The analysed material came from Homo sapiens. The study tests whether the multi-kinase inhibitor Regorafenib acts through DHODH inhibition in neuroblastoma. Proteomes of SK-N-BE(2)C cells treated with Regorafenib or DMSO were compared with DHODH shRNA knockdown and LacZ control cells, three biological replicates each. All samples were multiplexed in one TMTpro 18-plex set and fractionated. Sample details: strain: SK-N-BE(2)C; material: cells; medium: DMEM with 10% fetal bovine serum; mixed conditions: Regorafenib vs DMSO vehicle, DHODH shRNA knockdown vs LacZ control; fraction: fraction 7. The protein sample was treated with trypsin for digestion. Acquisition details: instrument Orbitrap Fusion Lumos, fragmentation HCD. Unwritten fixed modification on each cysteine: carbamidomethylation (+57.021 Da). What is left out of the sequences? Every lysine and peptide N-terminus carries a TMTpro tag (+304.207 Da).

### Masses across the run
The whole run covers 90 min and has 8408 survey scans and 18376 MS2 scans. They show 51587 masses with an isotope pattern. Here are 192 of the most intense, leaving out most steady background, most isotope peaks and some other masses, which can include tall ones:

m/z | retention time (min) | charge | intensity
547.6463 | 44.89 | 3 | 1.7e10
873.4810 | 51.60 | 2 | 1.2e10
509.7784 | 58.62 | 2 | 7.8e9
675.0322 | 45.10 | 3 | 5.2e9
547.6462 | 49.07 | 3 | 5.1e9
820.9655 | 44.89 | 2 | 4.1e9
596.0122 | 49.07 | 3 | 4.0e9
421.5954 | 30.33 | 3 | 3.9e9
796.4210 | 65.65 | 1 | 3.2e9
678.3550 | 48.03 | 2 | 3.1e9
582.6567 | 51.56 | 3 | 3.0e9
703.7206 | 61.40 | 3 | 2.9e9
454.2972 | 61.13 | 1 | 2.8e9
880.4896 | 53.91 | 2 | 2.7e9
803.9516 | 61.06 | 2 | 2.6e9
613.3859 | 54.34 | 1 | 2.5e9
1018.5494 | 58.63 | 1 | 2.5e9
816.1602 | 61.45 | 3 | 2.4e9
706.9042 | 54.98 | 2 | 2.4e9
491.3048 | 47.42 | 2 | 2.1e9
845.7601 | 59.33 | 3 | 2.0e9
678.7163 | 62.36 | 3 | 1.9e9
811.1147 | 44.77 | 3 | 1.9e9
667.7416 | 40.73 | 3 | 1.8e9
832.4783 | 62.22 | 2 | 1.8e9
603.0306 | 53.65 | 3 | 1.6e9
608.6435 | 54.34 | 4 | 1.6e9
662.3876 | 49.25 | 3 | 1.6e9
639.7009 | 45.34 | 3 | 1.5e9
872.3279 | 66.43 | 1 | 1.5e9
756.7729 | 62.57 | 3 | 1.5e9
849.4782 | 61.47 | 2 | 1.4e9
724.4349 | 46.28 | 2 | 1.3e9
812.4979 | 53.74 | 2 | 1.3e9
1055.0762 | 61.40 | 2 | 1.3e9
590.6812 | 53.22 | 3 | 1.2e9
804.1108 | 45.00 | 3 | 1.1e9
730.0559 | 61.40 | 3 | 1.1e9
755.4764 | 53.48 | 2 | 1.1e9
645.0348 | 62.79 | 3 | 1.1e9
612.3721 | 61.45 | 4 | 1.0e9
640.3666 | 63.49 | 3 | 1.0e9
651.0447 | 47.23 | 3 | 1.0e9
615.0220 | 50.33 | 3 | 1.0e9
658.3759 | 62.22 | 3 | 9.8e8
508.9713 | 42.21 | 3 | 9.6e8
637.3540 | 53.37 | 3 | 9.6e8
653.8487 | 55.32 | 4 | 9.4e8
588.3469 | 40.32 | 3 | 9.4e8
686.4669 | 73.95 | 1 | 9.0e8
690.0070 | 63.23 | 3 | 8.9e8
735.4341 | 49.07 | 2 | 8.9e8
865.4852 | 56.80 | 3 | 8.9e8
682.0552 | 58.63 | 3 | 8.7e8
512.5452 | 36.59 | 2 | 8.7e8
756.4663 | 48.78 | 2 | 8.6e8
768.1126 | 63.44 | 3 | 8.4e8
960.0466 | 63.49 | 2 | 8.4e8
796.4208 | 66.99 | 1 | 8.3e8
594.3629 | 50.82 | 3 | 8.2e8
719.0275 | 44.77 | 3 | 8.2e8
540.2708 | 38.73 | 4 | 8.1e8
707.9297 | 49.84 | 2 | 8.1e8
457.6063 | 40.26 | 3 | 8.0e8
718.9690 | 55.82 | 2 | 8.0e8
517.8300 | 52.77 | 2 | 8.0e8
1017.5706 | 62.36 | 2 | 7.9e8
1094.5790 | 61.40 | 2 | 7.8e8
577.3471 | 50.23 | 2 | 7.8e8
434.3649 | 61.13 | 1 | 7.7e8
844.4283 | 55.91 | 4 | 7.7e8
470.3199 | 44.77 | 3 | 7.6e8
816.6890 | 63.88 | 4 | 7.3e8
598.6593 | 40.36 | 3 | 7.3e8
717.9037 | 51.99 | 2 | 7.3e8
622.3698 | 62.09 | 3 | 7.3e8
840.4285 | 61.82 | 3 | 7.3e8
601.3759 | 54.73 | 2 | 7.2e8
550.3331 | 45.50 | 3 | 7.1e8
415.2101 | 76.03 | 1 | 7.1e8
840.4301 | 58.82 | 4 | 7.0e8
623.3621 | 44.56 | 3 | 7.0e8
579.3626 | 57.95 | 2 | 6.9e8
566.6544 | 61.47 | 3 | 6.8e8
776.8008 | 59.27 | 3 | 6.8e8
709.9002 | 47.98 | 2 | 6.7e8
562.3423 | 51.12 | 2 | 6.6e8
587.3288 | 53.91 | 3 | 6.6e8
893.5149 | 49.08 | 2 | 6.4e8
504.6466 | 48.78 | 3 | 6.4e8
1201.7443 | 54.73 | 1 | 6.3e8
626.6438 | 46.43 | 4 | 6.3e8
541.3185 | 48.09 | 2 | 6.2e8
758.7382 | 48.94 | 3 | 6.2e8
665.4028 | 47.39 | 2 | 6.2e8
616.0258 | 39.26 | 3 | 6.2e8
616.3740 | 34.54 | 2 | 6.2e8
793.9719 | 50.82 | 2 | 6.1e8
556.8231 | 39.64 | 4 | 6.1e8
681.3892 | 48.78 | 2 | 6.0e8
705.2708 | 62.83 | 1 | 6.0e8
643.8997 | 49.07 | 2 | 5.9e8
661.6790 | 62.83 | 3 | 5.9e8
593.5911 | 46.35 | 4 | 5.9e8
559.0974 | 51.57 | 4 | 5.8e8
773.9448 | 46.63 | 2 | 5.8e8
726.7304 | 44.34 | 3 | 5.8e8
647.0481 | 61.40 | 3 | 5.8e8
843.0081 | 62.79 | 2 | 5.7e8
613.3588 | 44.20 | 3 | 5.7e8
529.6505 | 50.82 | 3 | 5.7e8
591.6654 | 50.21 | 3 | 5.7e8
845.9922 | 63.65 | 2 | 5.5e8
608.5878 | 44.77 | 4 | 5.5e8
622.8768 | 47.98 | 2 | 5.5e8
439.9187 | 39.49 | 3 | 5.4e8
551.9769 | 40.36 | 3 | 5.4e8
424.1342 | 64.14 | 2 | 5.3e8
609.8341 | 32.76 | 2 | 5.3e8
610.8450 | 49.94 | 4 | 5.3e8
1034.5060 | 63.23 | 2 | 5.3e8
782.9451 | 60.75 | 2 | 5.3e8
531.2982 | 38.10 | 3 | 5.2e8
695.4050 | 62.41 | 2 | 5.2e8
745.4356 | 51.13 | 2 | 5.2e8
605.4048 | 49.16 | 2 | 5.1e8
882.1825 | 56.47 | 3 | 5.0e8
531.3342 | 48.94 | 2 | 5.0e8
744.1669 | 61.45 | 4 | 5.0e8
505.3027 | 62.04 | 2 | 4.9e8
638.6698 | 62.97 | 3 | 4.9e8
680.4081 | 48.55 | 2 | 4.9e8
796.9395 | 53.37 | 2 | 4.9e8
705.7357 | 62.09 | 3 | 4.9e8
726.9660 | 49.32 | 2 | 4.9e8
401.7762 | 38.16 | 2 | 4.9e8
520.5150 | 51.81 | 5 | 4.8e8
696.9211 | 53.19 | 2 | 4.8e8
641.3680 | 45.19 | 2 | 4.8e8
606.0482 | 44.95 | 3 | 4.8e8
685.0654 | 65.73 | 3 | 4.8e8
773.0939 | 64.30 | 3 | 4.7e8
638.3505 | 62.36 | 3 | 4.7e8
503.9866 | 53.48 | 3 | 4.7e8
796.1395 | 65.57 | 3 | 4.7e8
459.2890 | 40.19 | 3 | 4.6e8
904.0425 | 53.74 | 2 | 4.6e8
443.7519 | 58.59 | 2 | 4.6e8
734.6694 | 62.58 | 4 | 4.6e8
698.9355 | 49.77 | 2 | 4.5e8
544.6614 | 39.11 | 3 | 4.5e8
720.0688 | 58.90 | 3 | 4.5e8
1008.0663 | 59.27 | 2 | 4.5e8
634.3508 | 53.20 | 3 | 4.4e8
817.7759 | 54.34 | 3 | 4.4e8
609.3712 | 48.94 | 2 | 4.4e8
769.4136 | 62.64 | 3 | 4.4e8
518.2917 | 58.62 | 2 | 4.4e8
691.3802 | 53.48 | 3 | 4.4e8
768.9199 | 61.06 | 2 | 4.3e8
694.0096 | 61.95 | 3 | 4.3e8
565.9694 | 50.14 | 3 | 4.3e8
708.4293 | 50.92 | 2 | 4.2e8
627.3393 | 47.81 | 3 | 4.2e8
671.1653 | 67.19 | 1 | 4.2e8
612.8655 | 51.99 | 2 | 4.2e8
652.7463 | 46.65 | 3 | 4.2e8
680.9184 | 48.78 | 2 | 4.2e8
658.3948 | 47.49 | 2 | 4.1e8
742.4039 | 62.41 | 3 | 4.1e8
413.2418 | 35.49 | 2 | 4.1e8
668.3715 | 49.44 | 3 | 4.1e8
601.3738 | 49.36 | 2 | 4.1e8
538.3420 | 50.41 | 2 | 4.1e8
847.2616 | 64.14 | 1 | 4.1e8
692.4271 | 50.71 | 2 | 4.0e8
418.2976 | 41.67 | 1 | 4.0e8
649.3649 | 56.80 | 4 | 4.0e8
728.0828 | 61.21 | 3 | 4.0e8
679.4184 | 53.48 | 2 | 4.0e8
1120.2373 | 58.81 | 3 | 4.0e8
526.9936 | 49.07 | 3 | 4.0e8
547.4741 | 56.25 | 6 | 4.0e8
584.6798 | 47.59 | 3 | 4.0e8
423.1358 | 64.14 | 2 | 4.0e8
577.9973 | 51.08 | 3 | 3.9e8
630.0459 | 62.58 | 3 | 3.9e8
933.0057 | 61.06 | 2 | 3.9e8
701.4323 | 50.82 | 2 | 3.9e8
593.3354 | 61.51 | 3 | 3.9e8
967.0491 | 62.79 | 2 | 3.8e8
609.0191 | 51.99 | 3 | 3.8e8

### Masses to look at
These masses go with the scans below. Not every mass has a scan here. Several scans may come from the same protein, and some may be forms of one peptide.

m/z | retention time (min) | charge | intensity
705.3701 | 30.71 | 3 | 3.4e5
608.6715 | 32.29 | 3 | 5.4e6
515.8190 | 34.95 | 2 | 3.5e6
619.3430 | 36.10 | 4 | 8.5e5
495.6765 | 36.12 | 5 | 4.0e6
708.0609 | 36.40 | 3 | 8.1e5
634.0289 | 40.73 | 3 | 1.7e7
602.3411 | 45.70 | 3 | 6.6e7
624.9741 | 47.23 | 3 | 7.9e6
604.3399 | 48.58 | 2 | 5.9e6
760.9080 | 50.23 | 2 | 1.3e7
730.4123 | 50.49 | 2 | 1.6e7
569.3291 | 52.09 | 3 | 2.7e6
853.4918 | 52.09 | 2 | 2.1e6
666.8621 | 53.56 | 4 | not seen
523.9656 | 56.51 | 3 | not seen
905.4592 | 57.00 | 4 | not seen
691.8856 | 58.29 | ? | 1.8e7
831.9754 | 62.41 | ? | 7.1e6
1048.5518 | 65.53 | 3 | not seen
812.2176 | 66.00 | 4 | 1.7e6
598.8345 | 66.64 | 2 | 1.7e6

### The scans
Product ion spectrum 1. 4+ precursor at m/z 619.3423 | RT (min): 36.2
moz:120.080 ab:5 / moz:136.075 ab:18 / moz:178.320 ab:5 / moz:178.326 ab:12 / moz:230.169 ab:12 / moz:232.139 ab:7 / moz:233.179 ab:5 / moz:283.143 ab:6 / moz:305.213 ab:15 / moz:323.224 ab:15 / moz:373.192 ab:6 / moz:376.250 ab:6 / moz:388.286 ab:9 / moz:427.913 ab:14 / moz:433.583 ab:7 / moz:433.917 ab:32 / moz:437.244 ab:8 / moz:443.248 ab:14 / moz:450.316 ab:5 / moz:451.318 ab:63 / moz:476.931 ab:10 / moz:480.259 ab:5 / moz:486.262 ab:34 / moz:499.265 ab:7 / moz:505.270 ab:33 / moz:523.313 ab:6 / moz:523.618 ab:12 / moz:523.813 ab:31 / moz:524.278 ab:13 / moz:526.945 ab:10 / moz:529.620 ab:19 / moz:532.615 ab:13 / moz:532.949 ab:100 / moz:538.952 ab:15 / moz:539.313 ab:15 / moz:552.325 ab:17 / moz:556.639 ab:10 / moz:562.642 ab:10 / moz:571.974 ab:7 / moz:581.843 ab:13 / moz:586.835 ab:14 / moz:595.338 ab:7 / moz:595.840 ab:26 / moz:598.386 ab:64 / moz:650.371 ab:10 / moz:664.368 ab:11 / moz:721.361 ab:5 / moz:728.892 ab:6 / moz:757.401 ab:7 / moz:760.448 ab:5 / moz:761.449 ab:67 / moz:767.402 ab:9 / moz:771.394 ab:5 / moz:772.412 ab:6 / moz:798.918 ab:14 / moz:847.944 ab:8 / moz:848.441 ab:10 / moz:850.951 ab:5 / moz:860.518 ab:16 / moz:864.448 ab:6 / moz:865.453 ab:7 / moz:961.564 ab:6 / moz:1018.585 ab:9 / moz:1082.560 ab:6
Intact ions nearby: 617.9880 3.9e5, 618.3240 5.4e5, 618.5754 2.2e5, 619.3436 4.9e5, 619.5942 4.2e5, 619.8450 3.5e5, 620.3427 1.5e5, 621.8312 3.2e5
Putative peptide: GKHDGSHEGTVYFK
Confidence: high, 99%
Peak annotations: 120.080: immonium F, 136.075: immonium Y, 305.213: whole tag, 443.248: b7^3+, 451.318: y1, 486.262: b8^3+, 505.270: b9^3+, 523.813: b4^2+, 538.952: b10^3+, 552.325: b5^2+, 571.974: b11^3+, 586.835: b6-H2O^2+, 595.840: b6^2+, 598.386: y2, 664.368: b7^2+, 728.892: b8^2+, 757.401: b9^2+, 761.449: y3, 798.918: b10-H2O^2+, 860.518: y4, 961.564: y5, 1018.585: y6

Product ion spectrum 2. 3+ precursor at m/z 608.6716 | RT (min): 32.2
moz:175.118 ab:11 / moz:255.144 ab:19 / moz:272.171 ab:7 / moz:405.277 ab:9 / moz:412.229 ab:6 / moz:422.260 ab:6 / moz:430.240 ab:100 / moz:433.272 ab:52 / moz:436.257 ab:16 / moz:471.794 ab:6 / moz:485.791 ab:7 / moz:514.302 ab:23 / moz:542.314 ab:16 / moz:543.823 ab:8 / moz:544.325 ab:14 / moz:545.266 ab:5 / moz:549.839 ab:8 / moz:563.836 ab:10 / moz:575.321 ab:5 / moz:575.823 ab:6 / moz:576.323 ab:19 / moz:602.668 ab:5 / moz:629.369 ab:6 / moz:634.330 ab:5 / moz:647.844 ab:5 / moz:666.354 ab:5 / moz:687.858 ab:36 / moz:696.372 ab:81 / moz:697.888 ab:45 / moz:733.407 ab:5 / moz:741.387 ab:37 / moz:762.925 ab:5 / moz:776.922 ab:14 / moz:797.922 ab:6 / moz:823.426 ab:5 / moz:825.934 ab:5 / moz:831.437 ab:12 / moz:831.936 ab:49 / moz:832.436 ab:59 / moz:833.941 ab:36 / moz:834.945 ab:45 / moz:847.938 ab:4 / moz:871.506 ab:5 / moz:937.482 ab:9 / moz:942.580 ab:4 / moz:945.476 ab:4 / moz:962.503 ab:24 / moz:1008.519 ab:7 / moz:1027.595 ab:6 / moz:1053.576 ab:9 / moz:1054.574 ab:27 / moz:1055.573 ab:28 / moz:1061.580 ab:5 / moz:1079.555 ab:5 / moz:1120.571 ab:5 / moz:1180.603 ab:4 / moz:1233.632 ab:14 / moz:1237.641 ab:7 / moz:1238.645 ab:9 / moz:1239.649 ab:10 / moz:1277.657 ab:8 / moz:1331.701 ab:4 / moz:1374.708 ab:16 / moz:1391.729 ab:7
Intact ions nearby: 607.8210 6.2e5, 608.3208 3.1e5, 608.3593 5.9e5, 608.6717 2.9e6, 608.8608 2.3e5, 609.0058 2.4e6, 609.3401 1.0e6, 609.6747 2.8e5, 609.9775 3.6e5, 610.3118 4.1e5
Putative peptide: QPPTAAGRPVDASPR
Confidence: high, 99%
Peak annotations: 175.118: y1, 255.144: y2-NH3, 272.171: y2, 405.277: a1, 412.229: y4-H2O, 430.240: y4, 433.272: b1, 542.314: b8^2+, 545.266: y5, 602.668: parent-H2O^3+, 647.844: y13^2+, 687.858: y14-NH3^2+, 696.372: y14^2+, 697.888: b11^2+, 733.407: b12^2+, 741.387: y7, 776.922: b13^2+, 937.482: y9-NH3, 1008.519: y10-NH3, 1079.555: y11-NH3, 1180.603: y12-NH3, 1277.657: y13-NH3, 1374.708: y14-NH3, 1391.729: y14

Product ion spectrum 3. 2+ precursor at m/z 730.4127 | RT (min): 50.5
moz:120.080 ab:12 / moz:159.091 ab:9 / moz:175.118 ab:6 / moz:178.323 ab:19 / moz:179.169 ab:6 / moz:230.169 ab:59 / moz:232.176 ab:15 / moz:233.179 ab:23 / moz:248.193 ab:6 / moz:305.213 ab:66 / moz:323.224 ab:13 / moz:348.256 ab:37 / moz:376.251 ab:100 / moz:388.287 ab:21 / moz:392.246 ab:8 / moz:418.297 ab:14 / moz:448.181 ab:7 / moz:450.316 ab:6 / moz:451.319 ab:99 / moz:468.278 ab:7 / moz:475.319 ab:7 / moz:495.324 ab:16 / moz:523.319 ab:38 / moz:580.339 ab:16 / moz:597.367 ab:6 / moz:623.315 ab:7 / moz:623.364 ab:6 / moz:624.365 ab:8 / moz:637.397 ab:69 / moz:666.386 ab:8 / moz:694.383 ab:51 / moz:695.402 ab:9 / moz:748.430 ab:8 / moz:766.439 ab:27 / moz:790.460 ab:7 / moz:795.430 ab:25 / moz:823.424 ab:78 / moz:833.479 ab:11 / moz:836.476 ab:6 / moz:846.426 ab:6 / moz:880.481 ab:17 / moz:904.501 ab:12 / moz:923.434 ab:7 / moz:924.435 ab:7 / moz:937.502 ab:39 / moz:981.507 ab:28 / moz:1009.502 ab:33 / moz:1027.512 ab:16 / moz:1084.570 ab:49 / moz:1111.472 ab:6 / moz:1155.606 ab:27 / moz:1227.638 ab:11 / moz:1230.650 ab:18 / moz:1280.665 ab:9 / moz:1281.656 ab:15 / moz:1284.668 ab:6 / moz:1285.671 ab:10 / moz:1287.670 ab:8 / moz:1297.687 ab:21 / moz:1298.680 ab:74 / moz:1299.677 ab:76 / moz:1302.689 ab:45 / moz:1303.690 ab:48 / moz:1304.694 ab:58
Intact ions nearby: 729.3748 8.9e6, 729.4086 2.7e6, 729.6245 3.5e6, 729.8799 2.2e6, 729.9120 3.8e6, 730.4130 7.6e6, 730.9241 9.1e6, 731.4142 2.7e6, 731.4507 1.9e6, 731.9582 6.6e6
Putative peptide: AFGNEWK
Confidence: high, 99%
Peak annotations: 120.080: immonium F, 159.091: immonium W, 305.213: whole tag, 348.256: a1, 376.251: b1, 448.181: int FGNE, 451.319: y1, 495.324: a2, 523.319: b2, 580.339: b3, 637.397: y2, 666.386: a4, 694.383: b4, 748.430: y3-H2O, 766.439: y3, 795.430: a5, 823.424: b5, 880.481: y4, 937.502: y5, 981.507: a6, 1009.502: b6, 1084.570: y6

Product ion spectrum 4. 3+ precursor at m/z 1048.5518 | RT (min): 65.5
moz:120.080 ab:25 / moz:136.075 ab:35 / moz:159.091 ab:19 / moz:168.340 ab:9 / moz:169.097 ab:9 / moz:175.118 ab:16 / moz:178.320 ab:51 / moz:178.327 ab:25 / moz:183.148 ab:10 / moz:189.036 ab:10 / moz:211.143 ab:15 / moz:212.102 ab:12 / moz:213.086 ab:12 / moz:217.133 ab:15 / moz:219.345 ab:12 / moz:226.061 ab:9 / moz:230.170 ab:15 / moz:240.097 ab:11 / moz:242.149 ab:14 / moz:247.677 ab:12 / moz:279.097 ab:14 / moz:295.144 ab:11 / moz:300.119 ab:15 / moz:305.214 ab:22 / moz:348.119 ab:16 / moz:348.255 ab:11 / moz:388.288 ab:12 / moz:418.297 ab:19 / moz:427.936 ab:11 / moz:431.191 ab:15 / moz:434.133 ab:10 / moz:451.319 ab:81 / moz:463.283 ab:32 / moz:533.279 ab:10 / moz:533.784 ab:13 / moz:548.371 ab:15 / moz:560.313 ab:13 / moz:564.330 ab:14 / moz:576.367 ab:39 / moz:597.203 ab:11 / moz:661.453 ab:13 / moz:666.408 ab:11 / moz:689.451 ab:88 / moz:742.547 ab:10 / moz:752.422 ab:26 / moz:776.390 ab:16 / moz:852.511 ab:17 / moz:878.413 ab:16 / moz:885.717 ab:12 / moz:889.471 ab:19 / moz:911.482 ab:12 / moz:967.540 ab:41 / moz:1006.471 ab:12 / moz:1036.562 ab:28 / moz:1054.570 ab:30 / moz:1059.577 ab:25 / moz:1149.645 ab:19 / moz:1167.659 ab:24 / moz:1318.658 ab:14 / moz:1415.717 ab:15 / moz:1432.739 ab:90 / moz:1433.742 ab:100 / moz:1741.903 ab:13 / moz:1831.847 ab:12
Putative peptide: SALLYDSLQTESVPFEGLLSEGNTIR
Confidence: high, 99%
Peak annotations: 120.080: immonium F, 136.075: immonium Y, 175.118: y1, 242.149: int LQ, 279.097: int YD, 305.214: whole tag, 431.191: int PFEG, 463.283: b2, 548.371: a3, 560.313: y5, 576.367: b3, 661.453: a4, 689.451: b4, 776.390: y7, 852.511: b5, 889.471: y8, 967.540: b6, 1036.562: b7-H2O, 1054.570: b7, 1059.577: y10, 1149.645: b8-H2O, 1167.659: b8, 1318.658: y12-NH3, 1415.717: y13-NH3, 1432.739: y13, 1433.742: y13 isotope

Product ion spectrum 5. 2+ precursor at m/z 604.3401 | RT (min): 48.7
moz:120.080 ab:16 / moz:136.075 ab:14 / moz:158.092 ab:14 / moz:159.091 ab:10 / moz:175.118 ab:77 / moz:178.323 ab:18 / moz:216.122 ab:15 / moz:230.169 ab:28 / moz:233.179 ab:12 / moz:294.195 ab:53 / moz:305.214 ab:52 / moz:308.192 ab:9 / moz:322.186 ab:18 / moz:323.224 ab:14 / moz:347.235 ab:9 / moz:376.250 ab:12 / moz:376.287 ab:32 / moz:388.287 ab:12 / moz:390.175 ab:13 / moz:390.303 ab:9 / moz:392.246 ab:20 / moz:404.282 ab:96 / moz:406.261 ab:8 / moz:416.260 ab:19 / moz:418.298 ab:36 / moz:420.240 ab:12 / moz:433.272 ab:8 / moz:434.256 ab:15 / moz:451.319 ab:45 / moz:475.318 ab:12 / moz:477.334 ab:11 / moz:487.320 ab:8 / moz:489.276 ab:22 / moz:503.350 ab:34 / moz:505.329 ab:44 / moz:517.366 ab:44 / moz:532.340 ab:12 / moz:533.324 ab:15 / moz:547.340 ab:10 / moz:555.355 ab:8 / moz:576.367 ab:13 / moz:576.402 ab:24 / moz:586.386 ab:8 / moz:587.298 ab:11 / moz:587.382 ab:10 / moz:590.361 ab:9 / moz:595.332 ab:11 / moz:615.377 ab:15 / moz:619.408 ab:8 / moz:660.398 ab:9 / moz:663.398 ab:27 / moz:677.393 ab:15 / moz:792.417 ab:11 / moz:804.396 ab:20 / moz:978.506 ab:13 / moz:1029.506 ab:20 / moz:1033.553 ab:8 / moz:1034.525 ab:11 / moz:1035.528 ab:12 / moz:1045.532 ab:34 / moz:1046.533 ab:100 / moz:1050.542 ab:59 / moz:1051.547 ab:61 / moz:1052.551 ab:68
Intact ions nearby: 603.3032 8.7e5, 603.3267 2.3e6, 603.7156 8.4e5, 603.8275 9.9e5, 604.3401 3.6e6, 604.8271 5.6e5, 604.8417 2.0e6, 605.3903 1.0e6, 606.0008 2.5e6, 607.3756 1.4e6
Putative peptide: VWSLQDR
Confidence: medium, 75%
Peak annotations: 158.092: y1-NH3, 159.091: immonium W, 175.118: y1, 305.214: whole tag, 376.287: a1, 404.282: b1, 590.361: b2, 595.332: parent-H2O^2+, 677.393: b3, 804.396: y6, 1033.553: b6

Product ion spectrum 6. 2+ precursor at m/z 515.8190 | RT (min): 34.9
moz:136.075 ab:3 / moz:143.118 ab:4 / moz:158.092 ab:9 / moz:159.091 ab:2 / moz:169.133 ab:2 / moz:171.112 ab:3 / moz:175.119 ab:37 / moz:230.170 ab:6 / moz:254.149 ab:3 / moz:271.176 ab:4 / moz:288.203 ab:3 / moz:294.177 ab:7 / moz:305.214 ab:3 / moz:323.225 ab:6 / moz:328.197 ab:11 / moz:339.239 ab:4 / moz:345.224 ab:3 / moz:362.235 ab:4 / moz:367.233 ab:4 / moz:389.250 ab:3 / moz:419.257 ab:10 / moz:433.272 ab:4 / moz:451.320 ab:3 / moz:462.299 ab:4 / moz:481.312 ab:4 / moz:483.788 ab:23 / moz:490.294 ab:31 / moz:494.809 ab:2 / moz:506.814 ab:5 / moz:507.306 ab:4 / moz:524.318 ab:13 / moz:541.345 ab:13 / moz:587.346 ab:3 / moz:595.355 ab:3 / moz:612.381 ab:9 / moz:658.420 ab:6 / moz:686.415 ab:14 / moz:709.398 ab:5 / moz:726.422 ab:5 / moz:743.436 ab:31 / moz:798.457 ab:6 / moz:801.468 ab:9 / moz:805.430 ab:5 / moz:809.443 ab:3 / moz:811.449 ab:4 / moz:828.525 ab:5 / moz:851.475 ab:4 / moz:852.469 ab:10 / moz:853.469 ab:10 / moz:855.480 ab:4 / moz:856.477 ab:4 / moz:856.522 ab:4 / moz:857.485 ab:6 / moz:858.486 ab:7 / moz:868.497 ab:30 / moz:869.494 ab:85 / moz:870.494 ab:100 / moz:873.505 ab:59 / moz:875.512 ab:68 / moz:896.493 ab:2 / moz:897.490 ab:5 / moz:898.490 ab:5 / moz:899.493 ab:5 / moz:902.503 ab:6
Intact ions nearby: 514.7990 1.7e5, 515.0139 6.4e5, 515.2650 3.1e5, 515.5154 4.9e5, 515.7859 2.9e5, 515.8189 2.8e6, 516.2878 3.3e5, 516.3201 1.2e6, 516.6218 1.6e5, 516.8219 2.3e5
Putative peptide: NAPVGIR
Confidence: high, 99%
Peak annotations: 158.092: y1-NH3, 175.119: y1, 254.149: int PVG, 271.176: y5^2+, 288.203: y2, 305.214: whole tag, 328.197: y3-NH3, 345.224: y3, 367.233: int PVGI, 419.257: b1, 462.299: a2, 490.294: b2, 506.814: parent-H2O^2+, 507.306: parent-NH3^2+, 524.318: y5-NH3, 541.345: y5, 587.346: b3, 595.355: y6-NH3, 612.381: y6, 658.420: a4, 686.415: b4, 743.436: b5, 828.525: a6, 856.522: b6

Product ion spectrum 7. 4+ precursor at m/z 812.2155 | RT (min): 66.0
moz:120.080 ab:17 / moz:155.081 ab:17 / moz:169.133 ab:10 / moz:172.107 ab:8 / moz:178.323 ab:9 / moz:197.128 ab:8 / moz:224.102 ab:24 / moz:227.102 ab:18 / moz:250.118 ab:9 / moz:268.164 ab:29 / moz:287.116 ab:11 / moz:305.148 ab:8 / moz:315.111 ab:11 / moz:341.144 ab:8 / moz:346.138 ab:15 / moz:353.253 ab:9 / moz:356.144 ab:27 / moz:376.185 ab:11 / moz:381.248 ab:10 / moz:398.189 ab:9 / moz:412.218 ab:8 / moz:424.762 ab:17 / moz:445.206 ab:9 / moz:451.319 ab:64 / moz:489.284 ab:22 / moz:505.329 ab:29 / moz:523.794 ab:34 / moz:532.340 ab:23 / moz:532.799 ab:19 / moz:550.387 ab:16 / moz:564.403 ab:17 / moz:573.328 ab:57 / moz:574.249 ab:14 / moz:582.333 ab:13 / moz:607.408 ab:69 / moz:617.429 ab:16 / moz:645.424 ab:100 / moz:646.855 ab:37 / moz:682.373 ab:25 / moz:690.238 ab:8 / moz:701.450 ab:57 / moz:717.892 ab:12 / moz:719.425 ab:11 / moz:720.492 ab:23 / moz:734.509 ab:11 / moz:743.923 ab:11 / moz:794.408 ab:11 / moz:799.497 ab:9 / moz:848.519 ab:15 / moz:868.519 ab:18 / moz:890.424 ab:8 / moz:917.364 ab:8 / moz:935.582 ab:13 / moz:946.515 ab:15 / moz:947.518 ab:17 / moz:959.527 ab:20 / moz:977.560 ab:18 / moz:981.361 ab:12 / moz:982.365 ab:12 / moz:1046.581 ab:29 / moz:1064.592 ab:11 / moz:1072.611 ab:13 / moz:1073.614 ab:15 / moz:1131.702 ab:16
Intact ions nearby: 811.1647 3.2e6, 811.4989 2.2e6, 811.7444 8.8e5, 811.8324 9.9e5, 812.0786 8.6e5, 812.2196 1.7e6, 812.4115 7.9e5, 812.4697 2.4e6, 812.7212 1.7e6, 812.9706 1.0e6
Putative peptide: TVPVFESVEAAVLLPEEPVSQLGVK
Confidence: high, 99%
Peak annotations: 120.080: immonium F, 356.144: int PEE, 376.185: int VFE, 412.218: int PVSQ, 451.319: y1, 505.329: b2, 550.387: y2, 607.408: y3, 701.450: b4, 720.492: y4, 743.923: y11^2+, 848.519: b5, 935.582: y6, 977.560: b6, 1046.581: b7-H2O, 1064.592: b7, 1131.702: y8

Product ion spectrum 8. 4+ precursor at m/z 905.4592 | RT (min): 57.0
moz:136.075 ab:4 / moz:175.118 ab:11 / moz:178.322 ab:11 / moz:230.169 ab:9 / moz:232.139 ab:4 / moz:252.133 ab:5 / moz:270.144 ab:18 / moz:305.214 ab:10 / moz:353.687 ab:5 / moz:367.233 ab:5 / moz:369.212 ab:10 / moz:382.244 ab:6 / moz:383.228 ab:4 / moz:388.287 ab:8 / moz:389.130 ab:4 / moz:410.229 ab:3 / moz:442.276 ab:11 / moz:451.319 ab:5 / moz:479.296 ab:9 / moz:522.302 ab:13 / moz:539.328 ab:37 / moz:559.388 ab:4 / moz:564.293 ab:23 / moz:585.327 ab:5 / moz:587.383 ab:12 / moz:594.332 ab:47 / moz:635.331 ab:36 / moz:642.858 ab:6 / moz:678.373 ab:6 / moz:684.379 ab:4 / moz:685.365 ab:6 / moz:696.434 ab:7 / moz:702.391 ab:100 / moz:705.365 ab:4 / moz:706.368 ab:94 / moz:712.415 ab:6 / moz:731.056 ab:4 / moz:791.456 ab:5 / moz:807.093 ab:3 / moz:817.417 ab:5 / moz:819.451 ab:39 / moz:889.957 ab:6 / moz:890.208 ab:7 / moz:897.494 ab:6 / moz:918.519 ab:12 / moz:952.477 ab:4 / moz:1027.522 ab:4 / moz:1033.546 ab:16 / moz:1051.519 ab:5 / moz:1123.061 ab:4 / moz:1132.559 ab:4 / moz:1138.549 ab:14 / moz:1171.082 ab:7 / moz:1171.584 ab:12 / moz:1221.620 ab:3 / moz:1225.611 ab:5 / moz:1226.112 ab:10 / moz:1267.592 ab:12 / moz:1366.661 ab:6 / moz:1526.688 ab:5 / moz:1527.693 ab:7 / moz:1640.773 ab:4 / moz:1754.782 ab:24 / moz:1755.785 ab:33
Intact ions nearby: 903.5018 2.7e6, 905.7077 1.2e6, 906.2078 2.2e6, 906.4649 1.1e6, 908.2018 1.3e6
Putative peptide: no peptide assigned

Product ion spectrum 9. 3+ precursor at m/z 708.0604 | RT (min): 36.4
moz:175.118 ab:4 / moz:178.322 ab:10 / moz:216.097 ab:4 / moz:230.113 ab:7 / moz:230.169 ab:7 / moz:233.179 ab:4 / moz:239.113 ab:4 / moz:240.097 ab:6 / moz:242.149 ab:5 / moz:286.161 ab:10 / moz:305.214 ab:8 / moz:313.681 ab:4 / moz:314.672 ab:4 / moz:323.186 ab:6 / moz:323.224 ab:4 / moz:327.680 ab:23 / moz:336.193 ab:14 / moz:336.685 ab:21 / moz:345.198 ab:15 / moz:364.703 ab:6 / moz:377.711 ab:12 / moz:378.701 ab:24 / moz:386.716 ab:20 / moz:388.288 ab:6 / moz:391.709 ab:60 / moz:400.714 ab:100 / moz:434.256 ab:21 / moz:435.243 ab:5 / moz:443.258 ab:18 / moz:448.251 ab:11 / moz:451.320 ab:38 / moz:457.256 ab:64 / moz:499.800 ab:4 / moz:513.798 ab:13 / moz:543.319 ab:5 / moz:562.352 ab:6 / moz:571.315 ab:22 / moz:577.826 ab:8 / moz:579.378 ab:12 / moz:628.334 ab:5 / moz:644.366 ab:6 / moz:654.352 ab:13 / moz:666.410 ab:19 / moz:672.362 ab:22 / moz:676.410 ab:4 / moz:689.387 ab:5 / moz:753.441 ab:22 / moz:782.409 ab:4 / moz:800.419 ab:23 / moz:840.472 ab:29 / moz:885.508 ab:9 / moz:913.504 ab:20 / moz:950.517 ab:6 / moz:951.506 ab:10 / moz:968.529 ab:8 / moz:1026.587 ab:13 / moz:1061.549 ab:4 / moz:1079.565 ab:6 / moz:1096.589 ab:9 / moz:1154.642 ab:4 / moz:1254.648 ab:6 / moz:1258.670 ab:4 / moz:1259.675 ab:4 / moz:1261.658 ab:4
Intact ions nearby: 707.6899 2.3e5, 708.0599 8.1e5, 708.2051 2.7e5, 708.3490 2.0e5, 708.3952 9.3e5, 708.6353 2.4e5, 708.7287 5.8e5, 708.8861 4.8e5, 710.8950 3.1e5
Putative peptide: EHTQLLQQSSSQK
Confidence: high, 99%
Peak annotations: 216.097: int QS, 230.113: int TQ, 239.113: int HT, 242.149: int QL, 286.161: b2^2+, 305.214: whole tag, 327.680: b3-H2O^2+, 336.685: b3^2+, 391.709: b4-H2O^2+, 400.714: b4^2+, 434.256: b1, 448.251: b5-H2O^2+, 451.320: y1, 457.256: b5^2+, 513.798: b6^2+, 543.319: a2, 562.352: y2-NH3, 571.315: b2, 577.826: b7^2+, 579.378: y2, 644.366: a3, 654.352: b3-H2O, 666.410: y3, 672.362: b3, 753.441: y4, 782.409: b4-H2O, 800.419: b4, 840.472: y5, 885.508: a5, 913.504: b5, 950.517: y6-H2O, 951.506: y6-NH3, 968.529: y6, 1026.587: b6, 1079.565: y7-NH3, 1096.589: y7, 1154.642: b7

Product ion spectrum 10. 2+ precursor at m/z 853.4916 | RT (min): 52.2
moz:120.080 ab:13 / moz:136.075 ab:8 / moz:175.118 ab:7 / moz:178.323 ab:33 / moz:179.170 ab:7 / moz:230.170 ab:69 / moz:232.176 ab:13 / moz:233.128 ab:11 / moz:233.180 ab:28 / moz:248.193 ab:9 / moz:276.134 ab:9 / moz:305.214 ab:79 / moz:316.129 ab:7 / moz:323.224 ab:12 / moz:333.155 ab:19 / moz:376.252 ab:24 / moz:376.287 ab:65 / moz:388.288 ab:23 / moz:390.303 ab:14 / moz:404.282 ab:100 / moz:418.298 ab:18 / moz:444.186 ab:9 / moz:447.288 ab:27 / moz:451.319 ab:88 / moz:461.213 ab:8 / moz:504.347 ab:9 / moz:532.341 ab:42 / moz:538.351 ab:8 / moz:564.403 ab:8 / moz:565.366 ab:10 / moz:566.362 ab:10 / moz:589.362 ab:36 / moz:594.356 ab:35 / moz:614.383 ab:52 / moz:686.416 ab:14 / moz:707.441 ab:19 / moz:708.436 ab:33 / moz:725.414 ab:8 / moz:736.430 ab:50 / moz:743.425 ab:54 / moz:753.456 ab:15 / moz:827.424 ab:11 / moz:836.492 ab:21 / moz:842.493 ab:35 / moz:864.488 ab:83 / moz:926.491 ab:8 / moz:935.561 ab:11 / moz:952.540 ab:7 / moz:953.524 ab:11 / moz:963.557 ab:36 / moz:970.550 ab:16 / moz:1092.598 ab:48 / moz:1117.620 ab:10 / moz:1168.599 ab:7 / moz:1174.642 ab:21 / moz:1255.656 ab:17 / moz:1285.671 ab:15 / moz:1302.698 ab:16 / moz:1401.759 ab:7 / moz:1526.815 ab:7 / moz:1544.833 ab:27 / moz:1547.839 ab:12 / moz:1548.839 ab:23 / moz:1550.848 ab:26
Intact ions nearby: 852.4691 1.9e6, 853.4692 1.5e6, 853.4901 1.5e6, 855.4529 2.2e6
Putative peptide: VQGFQVEYK
Confidence: high, 99%
Peak annotations: 120.080: immonium F, 136.075: immonium Y, 276.134: int FQ, 305.214: whole tag, 333.155: int QGF, 376.287: a1, 404.282: b1, 451.319: y1, 461.213: int QGFQ, 504.347: a2, 532.341: b2, 589.362: b3, 614.383: y2, 708.436: a4, 725.414: y3-H2O, 736.430: b4, 743.425: y3, 836.492: a5, 842.493: y4, 864.488: b5, 935.561: a6, 952.540: y5-H2O, 953.524: y5-NH3, 963.557: b6, 970.550: y5, 1092.598: b7, 1117.620: y6, 1174.642: y7, 1255.656: b8, 1285.671: y8-NH3, 1302.698: y8

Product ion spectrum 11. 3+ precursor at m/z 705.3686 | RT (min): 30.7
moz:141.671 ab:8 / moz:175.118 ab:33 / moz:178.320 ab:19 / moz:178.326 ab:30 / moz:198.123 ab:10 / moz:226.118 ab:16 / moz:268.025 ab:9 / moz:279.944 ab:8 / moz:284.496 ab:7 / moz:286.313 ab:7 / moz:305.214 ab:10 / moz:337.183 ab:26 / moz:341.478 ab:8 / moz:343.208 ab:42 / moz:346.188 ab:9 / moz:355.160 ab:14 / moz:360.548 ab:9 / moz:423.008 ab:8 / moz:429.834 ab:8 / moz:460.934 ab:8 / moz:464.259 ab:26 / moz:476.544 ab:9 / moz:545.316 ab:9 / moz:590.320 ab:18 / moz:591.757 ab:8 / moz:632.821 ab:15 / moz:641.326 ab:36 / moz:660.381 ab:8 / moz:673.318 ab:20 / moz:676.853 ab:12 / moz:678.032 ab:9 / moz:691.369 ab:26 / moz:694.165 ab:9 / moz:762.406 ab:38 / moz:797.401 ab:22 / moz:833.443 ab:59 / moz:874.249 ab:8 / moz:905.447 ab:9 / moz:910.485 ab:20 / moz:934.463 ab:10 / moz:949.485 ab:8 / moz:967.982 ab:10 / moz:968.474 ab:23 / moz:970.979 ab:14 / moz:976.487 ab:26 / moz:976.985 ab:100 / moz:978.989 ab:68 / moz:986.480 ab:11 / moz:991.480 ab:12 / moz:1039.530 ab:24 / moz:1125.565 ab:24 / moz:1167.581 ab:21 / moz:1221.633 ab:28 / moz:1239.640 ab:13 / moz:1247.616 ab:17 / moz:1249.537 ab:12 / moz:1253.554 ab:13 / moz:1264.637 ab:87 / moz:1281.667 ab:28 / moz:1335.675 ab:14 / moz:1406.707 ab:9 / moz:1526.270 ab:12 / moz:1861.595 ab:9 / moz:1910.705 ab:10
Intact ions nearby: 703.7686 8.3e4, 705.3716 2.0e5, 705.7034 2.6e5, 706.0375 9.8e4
Putative peptide: GGGGGTAAPQELNNSRPAR
Confidence: fairly high, 90%
Peak annotations: 175.118: y1, 198.123: int PQ-CO, 226.118: int PQ, 305.214: whole tag, 343.208: y3, 355.160: int PQE, 464.259: y8^2+, 590.320: b5, 632.821: y11-NH3^2+, 676.853: y12^2+, 691.369: b6, 762.406: b7, 797.401: y7-NH3, 833.443: b8, 910.485: y8-NH3, 1039.530: y9-NH3, 1167.581: y10-NH3, 1264.637: y11-NH3, 1281.667: y11, 1335.675: y12-NH3, 1406.707: y13-NH3

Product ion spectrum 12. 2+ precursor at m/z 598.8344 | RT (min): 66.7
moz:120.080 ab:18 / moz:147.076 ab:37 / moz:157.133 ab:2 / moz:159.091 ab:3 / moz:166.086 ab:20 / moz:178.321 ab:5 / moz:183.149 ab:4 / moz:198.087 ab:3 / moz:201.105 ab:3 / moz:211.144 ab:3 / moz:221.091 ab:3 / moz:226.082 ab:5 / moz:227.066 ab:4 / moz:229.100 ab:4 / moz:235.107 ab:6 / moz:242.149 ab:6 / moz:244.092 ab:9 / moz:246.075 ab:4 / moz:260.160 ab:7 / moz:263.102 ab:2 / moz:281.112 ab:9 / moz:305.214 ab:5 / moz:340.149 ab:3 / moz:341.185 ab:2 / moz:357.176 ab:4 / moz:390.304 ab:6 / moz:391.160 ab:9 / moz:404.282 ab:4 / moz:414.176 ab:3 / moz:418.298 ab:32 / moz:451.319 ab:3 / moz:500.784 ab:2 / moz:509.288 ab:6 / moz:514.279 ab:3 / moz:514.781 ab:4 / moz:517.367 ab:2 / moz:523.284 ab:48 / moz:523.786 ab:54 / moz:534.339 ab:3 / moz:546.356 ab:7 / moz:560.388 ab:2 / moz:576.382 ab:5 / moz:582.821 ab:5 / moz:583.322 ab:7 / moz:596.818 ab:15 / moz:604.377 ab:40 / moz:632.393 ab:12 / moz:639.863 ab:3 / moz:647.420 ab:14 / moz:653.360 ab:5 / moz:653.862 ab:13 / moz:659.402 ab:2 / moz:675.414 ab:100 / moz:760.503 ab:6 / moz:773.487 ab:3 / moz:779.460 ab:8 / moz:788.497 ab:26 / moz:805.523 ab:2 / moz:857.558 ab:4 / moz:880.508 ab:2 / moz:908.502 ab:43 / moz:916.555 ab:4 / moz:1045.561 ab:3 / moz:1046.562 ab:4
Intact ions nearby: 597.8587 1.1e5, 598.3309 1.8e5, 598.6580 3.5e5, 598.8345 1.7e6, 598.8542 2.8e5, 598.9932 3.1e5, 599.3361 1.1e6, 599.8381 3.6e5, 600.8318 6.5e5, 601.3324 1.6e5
Putative peptide: LWALQDF
Confidence: high, 98%
Peak annotations: 120.080: immonium F, 159.091: immonium W, 166.086: y1, 242.149: int LQ, 244.092: int QD, 263.102: y2-H2O, 281.112: y2, 305.214: whole tag, 357.176: int LQD, 390.304: a1, 391.160: y3-H2O, 418.298: b1, 576.382: a2, 604.377: b2, 647.420: a3, 675.414: b3, 760.503: a4, 788.497: b4, 916.555: b5

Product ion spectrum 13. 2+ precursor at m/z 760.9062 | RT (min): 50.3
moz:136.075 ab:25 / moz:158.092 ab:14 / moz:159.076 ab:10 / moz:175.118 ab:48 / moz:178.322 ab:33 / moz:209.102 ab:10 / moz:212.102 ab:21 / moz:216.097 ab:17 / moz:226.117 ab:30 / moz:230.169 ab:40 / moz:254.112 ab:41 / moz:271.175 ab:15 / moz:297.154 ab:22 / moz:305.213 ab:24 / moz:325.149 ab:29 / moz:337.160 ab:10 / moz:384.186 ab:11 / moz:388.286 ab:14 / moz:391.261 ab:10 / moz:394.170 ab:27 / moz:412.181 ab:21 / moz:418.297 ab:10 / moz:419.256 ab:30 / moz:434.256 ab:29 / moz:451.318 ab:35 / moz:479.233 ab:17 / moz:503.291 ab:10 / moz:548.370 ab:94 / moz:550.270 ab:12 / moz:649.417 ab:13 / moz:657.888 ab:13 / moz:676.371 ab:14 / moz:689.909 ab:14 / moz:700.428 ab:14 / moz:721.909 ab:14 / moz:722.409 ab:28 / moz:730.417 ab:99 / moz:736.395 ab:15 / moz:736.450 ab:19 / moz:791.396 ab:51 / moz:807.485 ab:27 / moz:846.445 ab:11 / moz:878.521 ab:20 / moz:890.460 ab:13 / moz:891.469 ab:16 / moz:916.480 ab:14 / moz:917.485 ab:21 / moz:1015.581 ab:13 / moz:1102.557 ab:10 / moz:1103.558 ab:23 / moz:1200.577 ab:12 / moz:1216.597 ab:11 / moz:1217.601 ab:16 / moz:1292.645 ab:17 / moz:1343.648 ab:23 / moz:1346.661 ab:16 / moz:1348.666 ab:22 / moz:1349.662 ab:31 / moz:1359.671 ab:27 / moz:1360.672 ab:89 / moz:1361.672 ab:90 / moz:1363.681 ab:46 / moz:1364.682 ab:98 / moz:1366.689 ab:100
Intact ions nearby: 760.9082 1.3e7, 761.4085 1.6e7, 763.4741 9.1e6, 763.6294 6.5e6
Putative peptide: NWADVQSQLR
Confidence: high, 99%
Peak annotations: 158.092: y1-NH3, 175.118: y1, 271.175: y2-NH3, 305.213: whole tag, 391.261: a1, 419.256: b1, 503.291: y4, 676.371: b3, 730.417: y6, 791.396: b4, 890.460: b5, 916.480: y8, 1102.557: y9

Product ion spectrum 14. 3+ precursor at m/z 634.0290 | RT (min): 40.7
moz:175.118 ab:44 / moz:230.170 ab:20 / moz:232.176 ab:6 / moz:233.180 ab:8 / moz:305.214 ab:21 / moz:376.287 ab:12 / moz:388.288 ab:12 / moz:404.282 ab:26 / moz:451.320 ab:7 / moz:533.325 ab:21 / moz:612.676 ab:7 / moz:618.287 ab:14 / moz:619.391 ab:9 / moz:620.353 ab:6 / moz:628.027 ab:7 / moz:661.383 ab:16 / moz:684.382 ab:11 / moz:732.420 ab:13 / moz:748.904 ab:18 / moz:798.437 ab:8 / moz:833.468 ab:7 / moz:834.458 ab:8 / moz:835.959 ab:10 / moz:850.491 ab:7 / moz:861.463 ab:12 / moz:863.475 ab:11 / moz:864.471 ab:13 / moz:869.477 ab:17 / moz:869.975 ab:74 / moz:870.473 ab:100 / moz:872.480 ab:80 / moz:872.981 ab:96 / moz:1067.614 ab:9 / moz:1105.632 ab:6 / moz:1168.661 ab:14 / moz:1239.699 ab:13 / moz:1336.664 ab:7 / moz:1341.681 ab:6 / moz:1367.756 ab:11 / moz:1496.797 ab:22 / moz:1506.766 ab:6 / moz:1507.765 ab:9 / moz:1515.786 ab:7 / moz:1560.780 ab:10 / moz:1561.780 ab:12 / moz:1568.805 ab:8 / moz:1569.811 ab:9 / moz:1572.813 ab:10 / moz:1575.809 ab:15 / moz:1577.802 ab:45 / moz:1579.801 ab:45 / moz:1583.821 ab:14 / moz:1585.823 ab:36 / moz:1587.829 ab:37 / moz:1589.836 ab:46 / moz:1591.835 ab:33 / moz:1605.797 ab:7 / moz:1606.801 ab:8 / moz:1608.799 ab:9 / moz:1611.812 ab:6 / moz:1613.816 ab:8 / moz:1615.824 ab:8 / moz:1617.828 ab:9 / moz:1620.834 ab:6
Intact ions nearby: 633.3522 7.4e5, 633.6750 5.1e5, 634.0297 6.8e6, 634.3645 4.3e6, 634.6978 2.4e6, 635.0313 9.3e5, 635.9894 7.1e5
Putative peptide: VEQATKPSFER
Confidence: high, 99%
Peak annotations: 175.118: y1, 305.214: whole tag, 376.287: a1, 404.282: b1, 533.325: b2, 618.287: y5-NH3, 620.353: y8^2+, 628.027: parent-H2O^3+, 661.383: b3, 684.382: y9^2+, 732.420: b4, 748.904: y10^2+, 833.468: b5, 1067.614: y6, 1168.661: y7, 1239.699: y8, 1367.756: y9, 1496.797: y10

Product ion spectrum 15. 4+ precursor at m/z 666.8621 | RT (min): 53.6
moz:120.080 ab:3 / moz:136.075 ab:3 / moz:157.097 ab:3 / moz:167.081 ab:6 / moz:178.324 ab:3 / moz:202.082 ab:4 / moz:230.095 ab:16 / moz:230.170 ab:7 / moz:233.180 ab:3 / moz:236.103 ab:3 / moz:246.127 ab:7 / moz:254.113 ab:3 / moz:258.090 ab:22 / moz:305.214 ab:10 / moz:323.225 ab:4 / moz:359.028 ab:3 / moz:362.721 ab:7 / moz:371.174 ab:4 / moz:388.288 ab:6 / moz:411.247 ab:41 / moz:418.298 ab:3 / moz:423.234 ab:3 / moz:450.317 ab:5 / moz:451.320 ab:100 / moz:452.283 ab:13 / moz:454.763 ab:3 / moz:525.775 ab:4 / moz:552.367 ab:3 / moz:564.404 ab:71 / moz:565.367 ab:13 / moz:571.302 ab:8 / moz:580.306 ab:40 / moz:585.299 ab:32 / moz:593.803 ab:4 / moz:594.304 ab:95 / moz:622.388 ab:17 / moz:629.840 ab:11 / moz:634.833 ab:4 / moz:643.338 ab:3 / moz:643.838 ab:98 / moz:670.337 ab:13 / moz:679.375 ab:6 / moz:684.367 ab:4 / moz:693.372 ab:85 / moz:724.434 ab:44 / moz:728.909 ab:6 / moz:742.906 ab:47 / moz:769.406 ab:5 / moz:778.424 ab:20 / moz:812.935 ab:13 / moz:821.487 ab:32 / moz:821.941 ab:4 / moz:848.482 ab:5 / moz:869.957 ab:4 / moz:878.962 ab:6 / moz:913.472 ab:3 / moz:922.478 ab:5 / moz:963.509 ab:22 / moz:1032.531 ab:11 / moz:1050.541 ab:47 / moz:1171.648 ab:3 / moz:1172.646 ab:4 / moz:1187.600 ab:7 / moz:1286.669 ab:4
Putative peptide: FLGPEDSHVVVASNSPCLK
Confidence: high, 99%
Peak annotations: 120.080: immonium F, 202.082: int SN, 230.095: int PC-CO, 258.090: int PC, 305.214: whole tag, 362.721: y3^2+, 371.174: int PCL, 411.247: y4^2+, 423.234: int SHVV, 451.320: y1, 452.283: b1, 454.763: y5^2+, 525.775: y17^4+, 564.404: y2, 565.367: b2, 585.299: b8-H2O^2+, 594.304: b8^2+, 622.388: b3, 634.833: b9-H2O^2+, 643.838: b9^2+, 684.367: b10-H2O^2+, 693.372: b10^2+, 724.434: y3, 742.906: b11^2+, 778.424: b12^2+, 812.935: b13-H2O^2+, 821.487: y4, 821.941: b13^2+, 848.482: b5, 869.957: b14-H2O^2+, 878.962: b14^2+, 913.472: b15-H2O^2+, 922.478: b15^2+, 963.509: b6, 1032.531: b7-H2O, 1050.541: b7, 1187.600: b8, 1286.669: b9

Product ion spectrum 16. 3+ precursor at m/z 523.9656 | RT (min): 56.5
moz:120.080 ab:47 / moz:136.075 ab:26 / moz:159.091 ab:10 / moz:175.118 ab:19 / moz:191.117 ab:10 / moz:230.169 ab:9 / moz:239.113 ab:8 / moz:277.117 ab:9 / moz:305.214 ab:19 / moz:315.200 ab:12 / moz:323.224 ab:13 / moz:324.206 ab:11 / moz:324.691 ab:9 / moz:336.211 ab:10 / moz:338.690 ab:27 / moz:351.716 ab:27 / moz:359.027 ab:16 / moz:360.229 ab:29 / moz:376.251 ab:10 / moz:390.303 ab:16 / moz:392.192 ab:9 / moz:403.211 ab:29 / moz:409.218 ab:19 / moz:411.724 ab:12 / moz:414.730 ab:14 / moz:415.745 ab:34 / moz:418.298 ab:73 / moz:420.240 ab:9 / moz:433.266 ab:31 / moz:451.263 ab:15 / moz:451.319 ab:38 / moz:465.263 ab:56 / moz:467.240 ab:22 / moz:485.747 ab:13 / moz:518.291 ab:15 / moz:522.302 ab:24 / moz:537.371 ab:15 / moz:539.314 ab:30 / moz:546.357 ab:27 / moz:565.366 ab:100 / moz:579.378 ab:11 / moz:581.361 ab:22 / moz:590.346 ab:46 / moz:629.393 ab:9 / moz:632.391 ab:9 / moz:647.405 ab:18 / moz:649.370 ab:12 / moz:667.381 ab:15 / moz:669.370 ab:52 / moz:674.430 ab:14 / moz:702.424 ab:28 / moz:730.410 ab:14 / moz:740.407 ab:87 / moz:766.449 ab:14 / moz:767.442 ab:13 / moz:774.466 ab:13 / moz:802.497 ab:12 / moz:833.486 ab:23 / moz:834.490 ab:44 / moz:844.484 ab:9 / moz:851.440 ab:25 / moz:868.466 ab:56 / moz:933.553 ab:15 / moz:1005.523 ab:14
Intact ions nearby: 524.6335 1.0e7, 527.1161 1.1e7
Putative peptide: LFHQAFISFR
Confidence: high, 99%
Peak annotations: 120.080: immonium F, 175.118: y1, 305.214: whole tag, 351.716: b3^2+, 390.303: a1, 392.192: y3-NH3, 409.218: y3, 415.745: b4^2+, 418.298: b1, 451.263: b5^2+, 518.291: parent-NH3^3+, 522.302: y4, 537.371: a2, 565.366: b2, 669.370: y5, 674.430: a3, 702.424: b3, 740.407: y6, 851.440: y7-NH3, 868.466: y7, 1005.523: y8

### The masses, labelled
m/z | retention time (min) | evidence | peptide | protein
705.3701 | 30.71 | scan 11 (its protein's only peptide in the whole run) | GGGGGTAAPQELNNSRPAR | CUEDC1 (rests on one peptide)
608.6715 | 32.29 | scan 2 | QPPTAAGRPVDASPR | DYNC1LI1
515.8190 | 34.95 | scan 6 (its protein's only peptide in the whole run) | NAPVGIR | TIMM17B (rests on one peptide)
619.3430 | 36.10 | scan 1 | GKHDGSHEGTVYFK | TBCE
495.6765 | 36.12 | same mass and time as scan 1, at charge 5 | GKHDGSHEGTVYFK | TBCE
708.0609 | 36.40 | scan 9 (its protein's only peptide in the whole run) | EHTQLLQQSSSQK | LRSAM1 (rests on one peptide)
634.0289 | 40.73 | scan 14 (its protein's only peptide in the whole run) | VEQATKPSFER | RBMXL1 (rests on one peptide)
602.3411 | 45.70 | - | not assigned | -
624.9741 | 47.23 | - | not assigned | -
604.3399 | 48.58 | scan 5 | VWSLQDR (uncertain) | TBL3, if the peptide is right
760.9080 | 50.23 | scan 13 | NWADVQSQLR | SEC23B
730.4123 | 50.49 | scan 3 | AFGNEWK | TBCE
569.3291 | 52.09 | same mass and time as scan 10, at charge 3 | VQGFQVEYK | STAU1
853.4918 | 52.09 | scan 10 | VQGFQVEYK | STAU1
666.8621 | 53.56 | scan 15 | FLGPEDSHVVVASNSPCLK | TBL3
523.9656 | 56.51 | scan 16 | LFHQAFISFR | SUPV3L1
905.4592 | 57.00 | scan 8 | not assigned | -
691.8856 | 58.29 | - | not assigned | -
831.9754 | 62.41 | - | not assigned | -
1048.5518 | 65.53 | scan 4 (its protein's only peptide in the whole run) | SALLYDSLQTESVPFEGLLSEGNTIR | SEZ6L (rests on one peptide)
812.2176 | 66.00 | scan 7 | TVPVFESVEAAVLLPEEPVSQLGVK | TBL3
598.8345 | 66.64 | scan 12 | LWALQDF | TBL3

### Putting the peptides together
- Scans 1 and 3: 2 peptides of Tubulin-specific chaperone E (TBCE, Q15813). These scans cover residues 47-60 and 388-394 of its 527 residues.
- Scans 7, 12 and 15: 3 peptides of Transducin beta-like protein 3 (TBL3, Q12788). These scans cover residues 232-256, 342-360 and 547-553 of its 808 residues. Scan 5 may belong here too.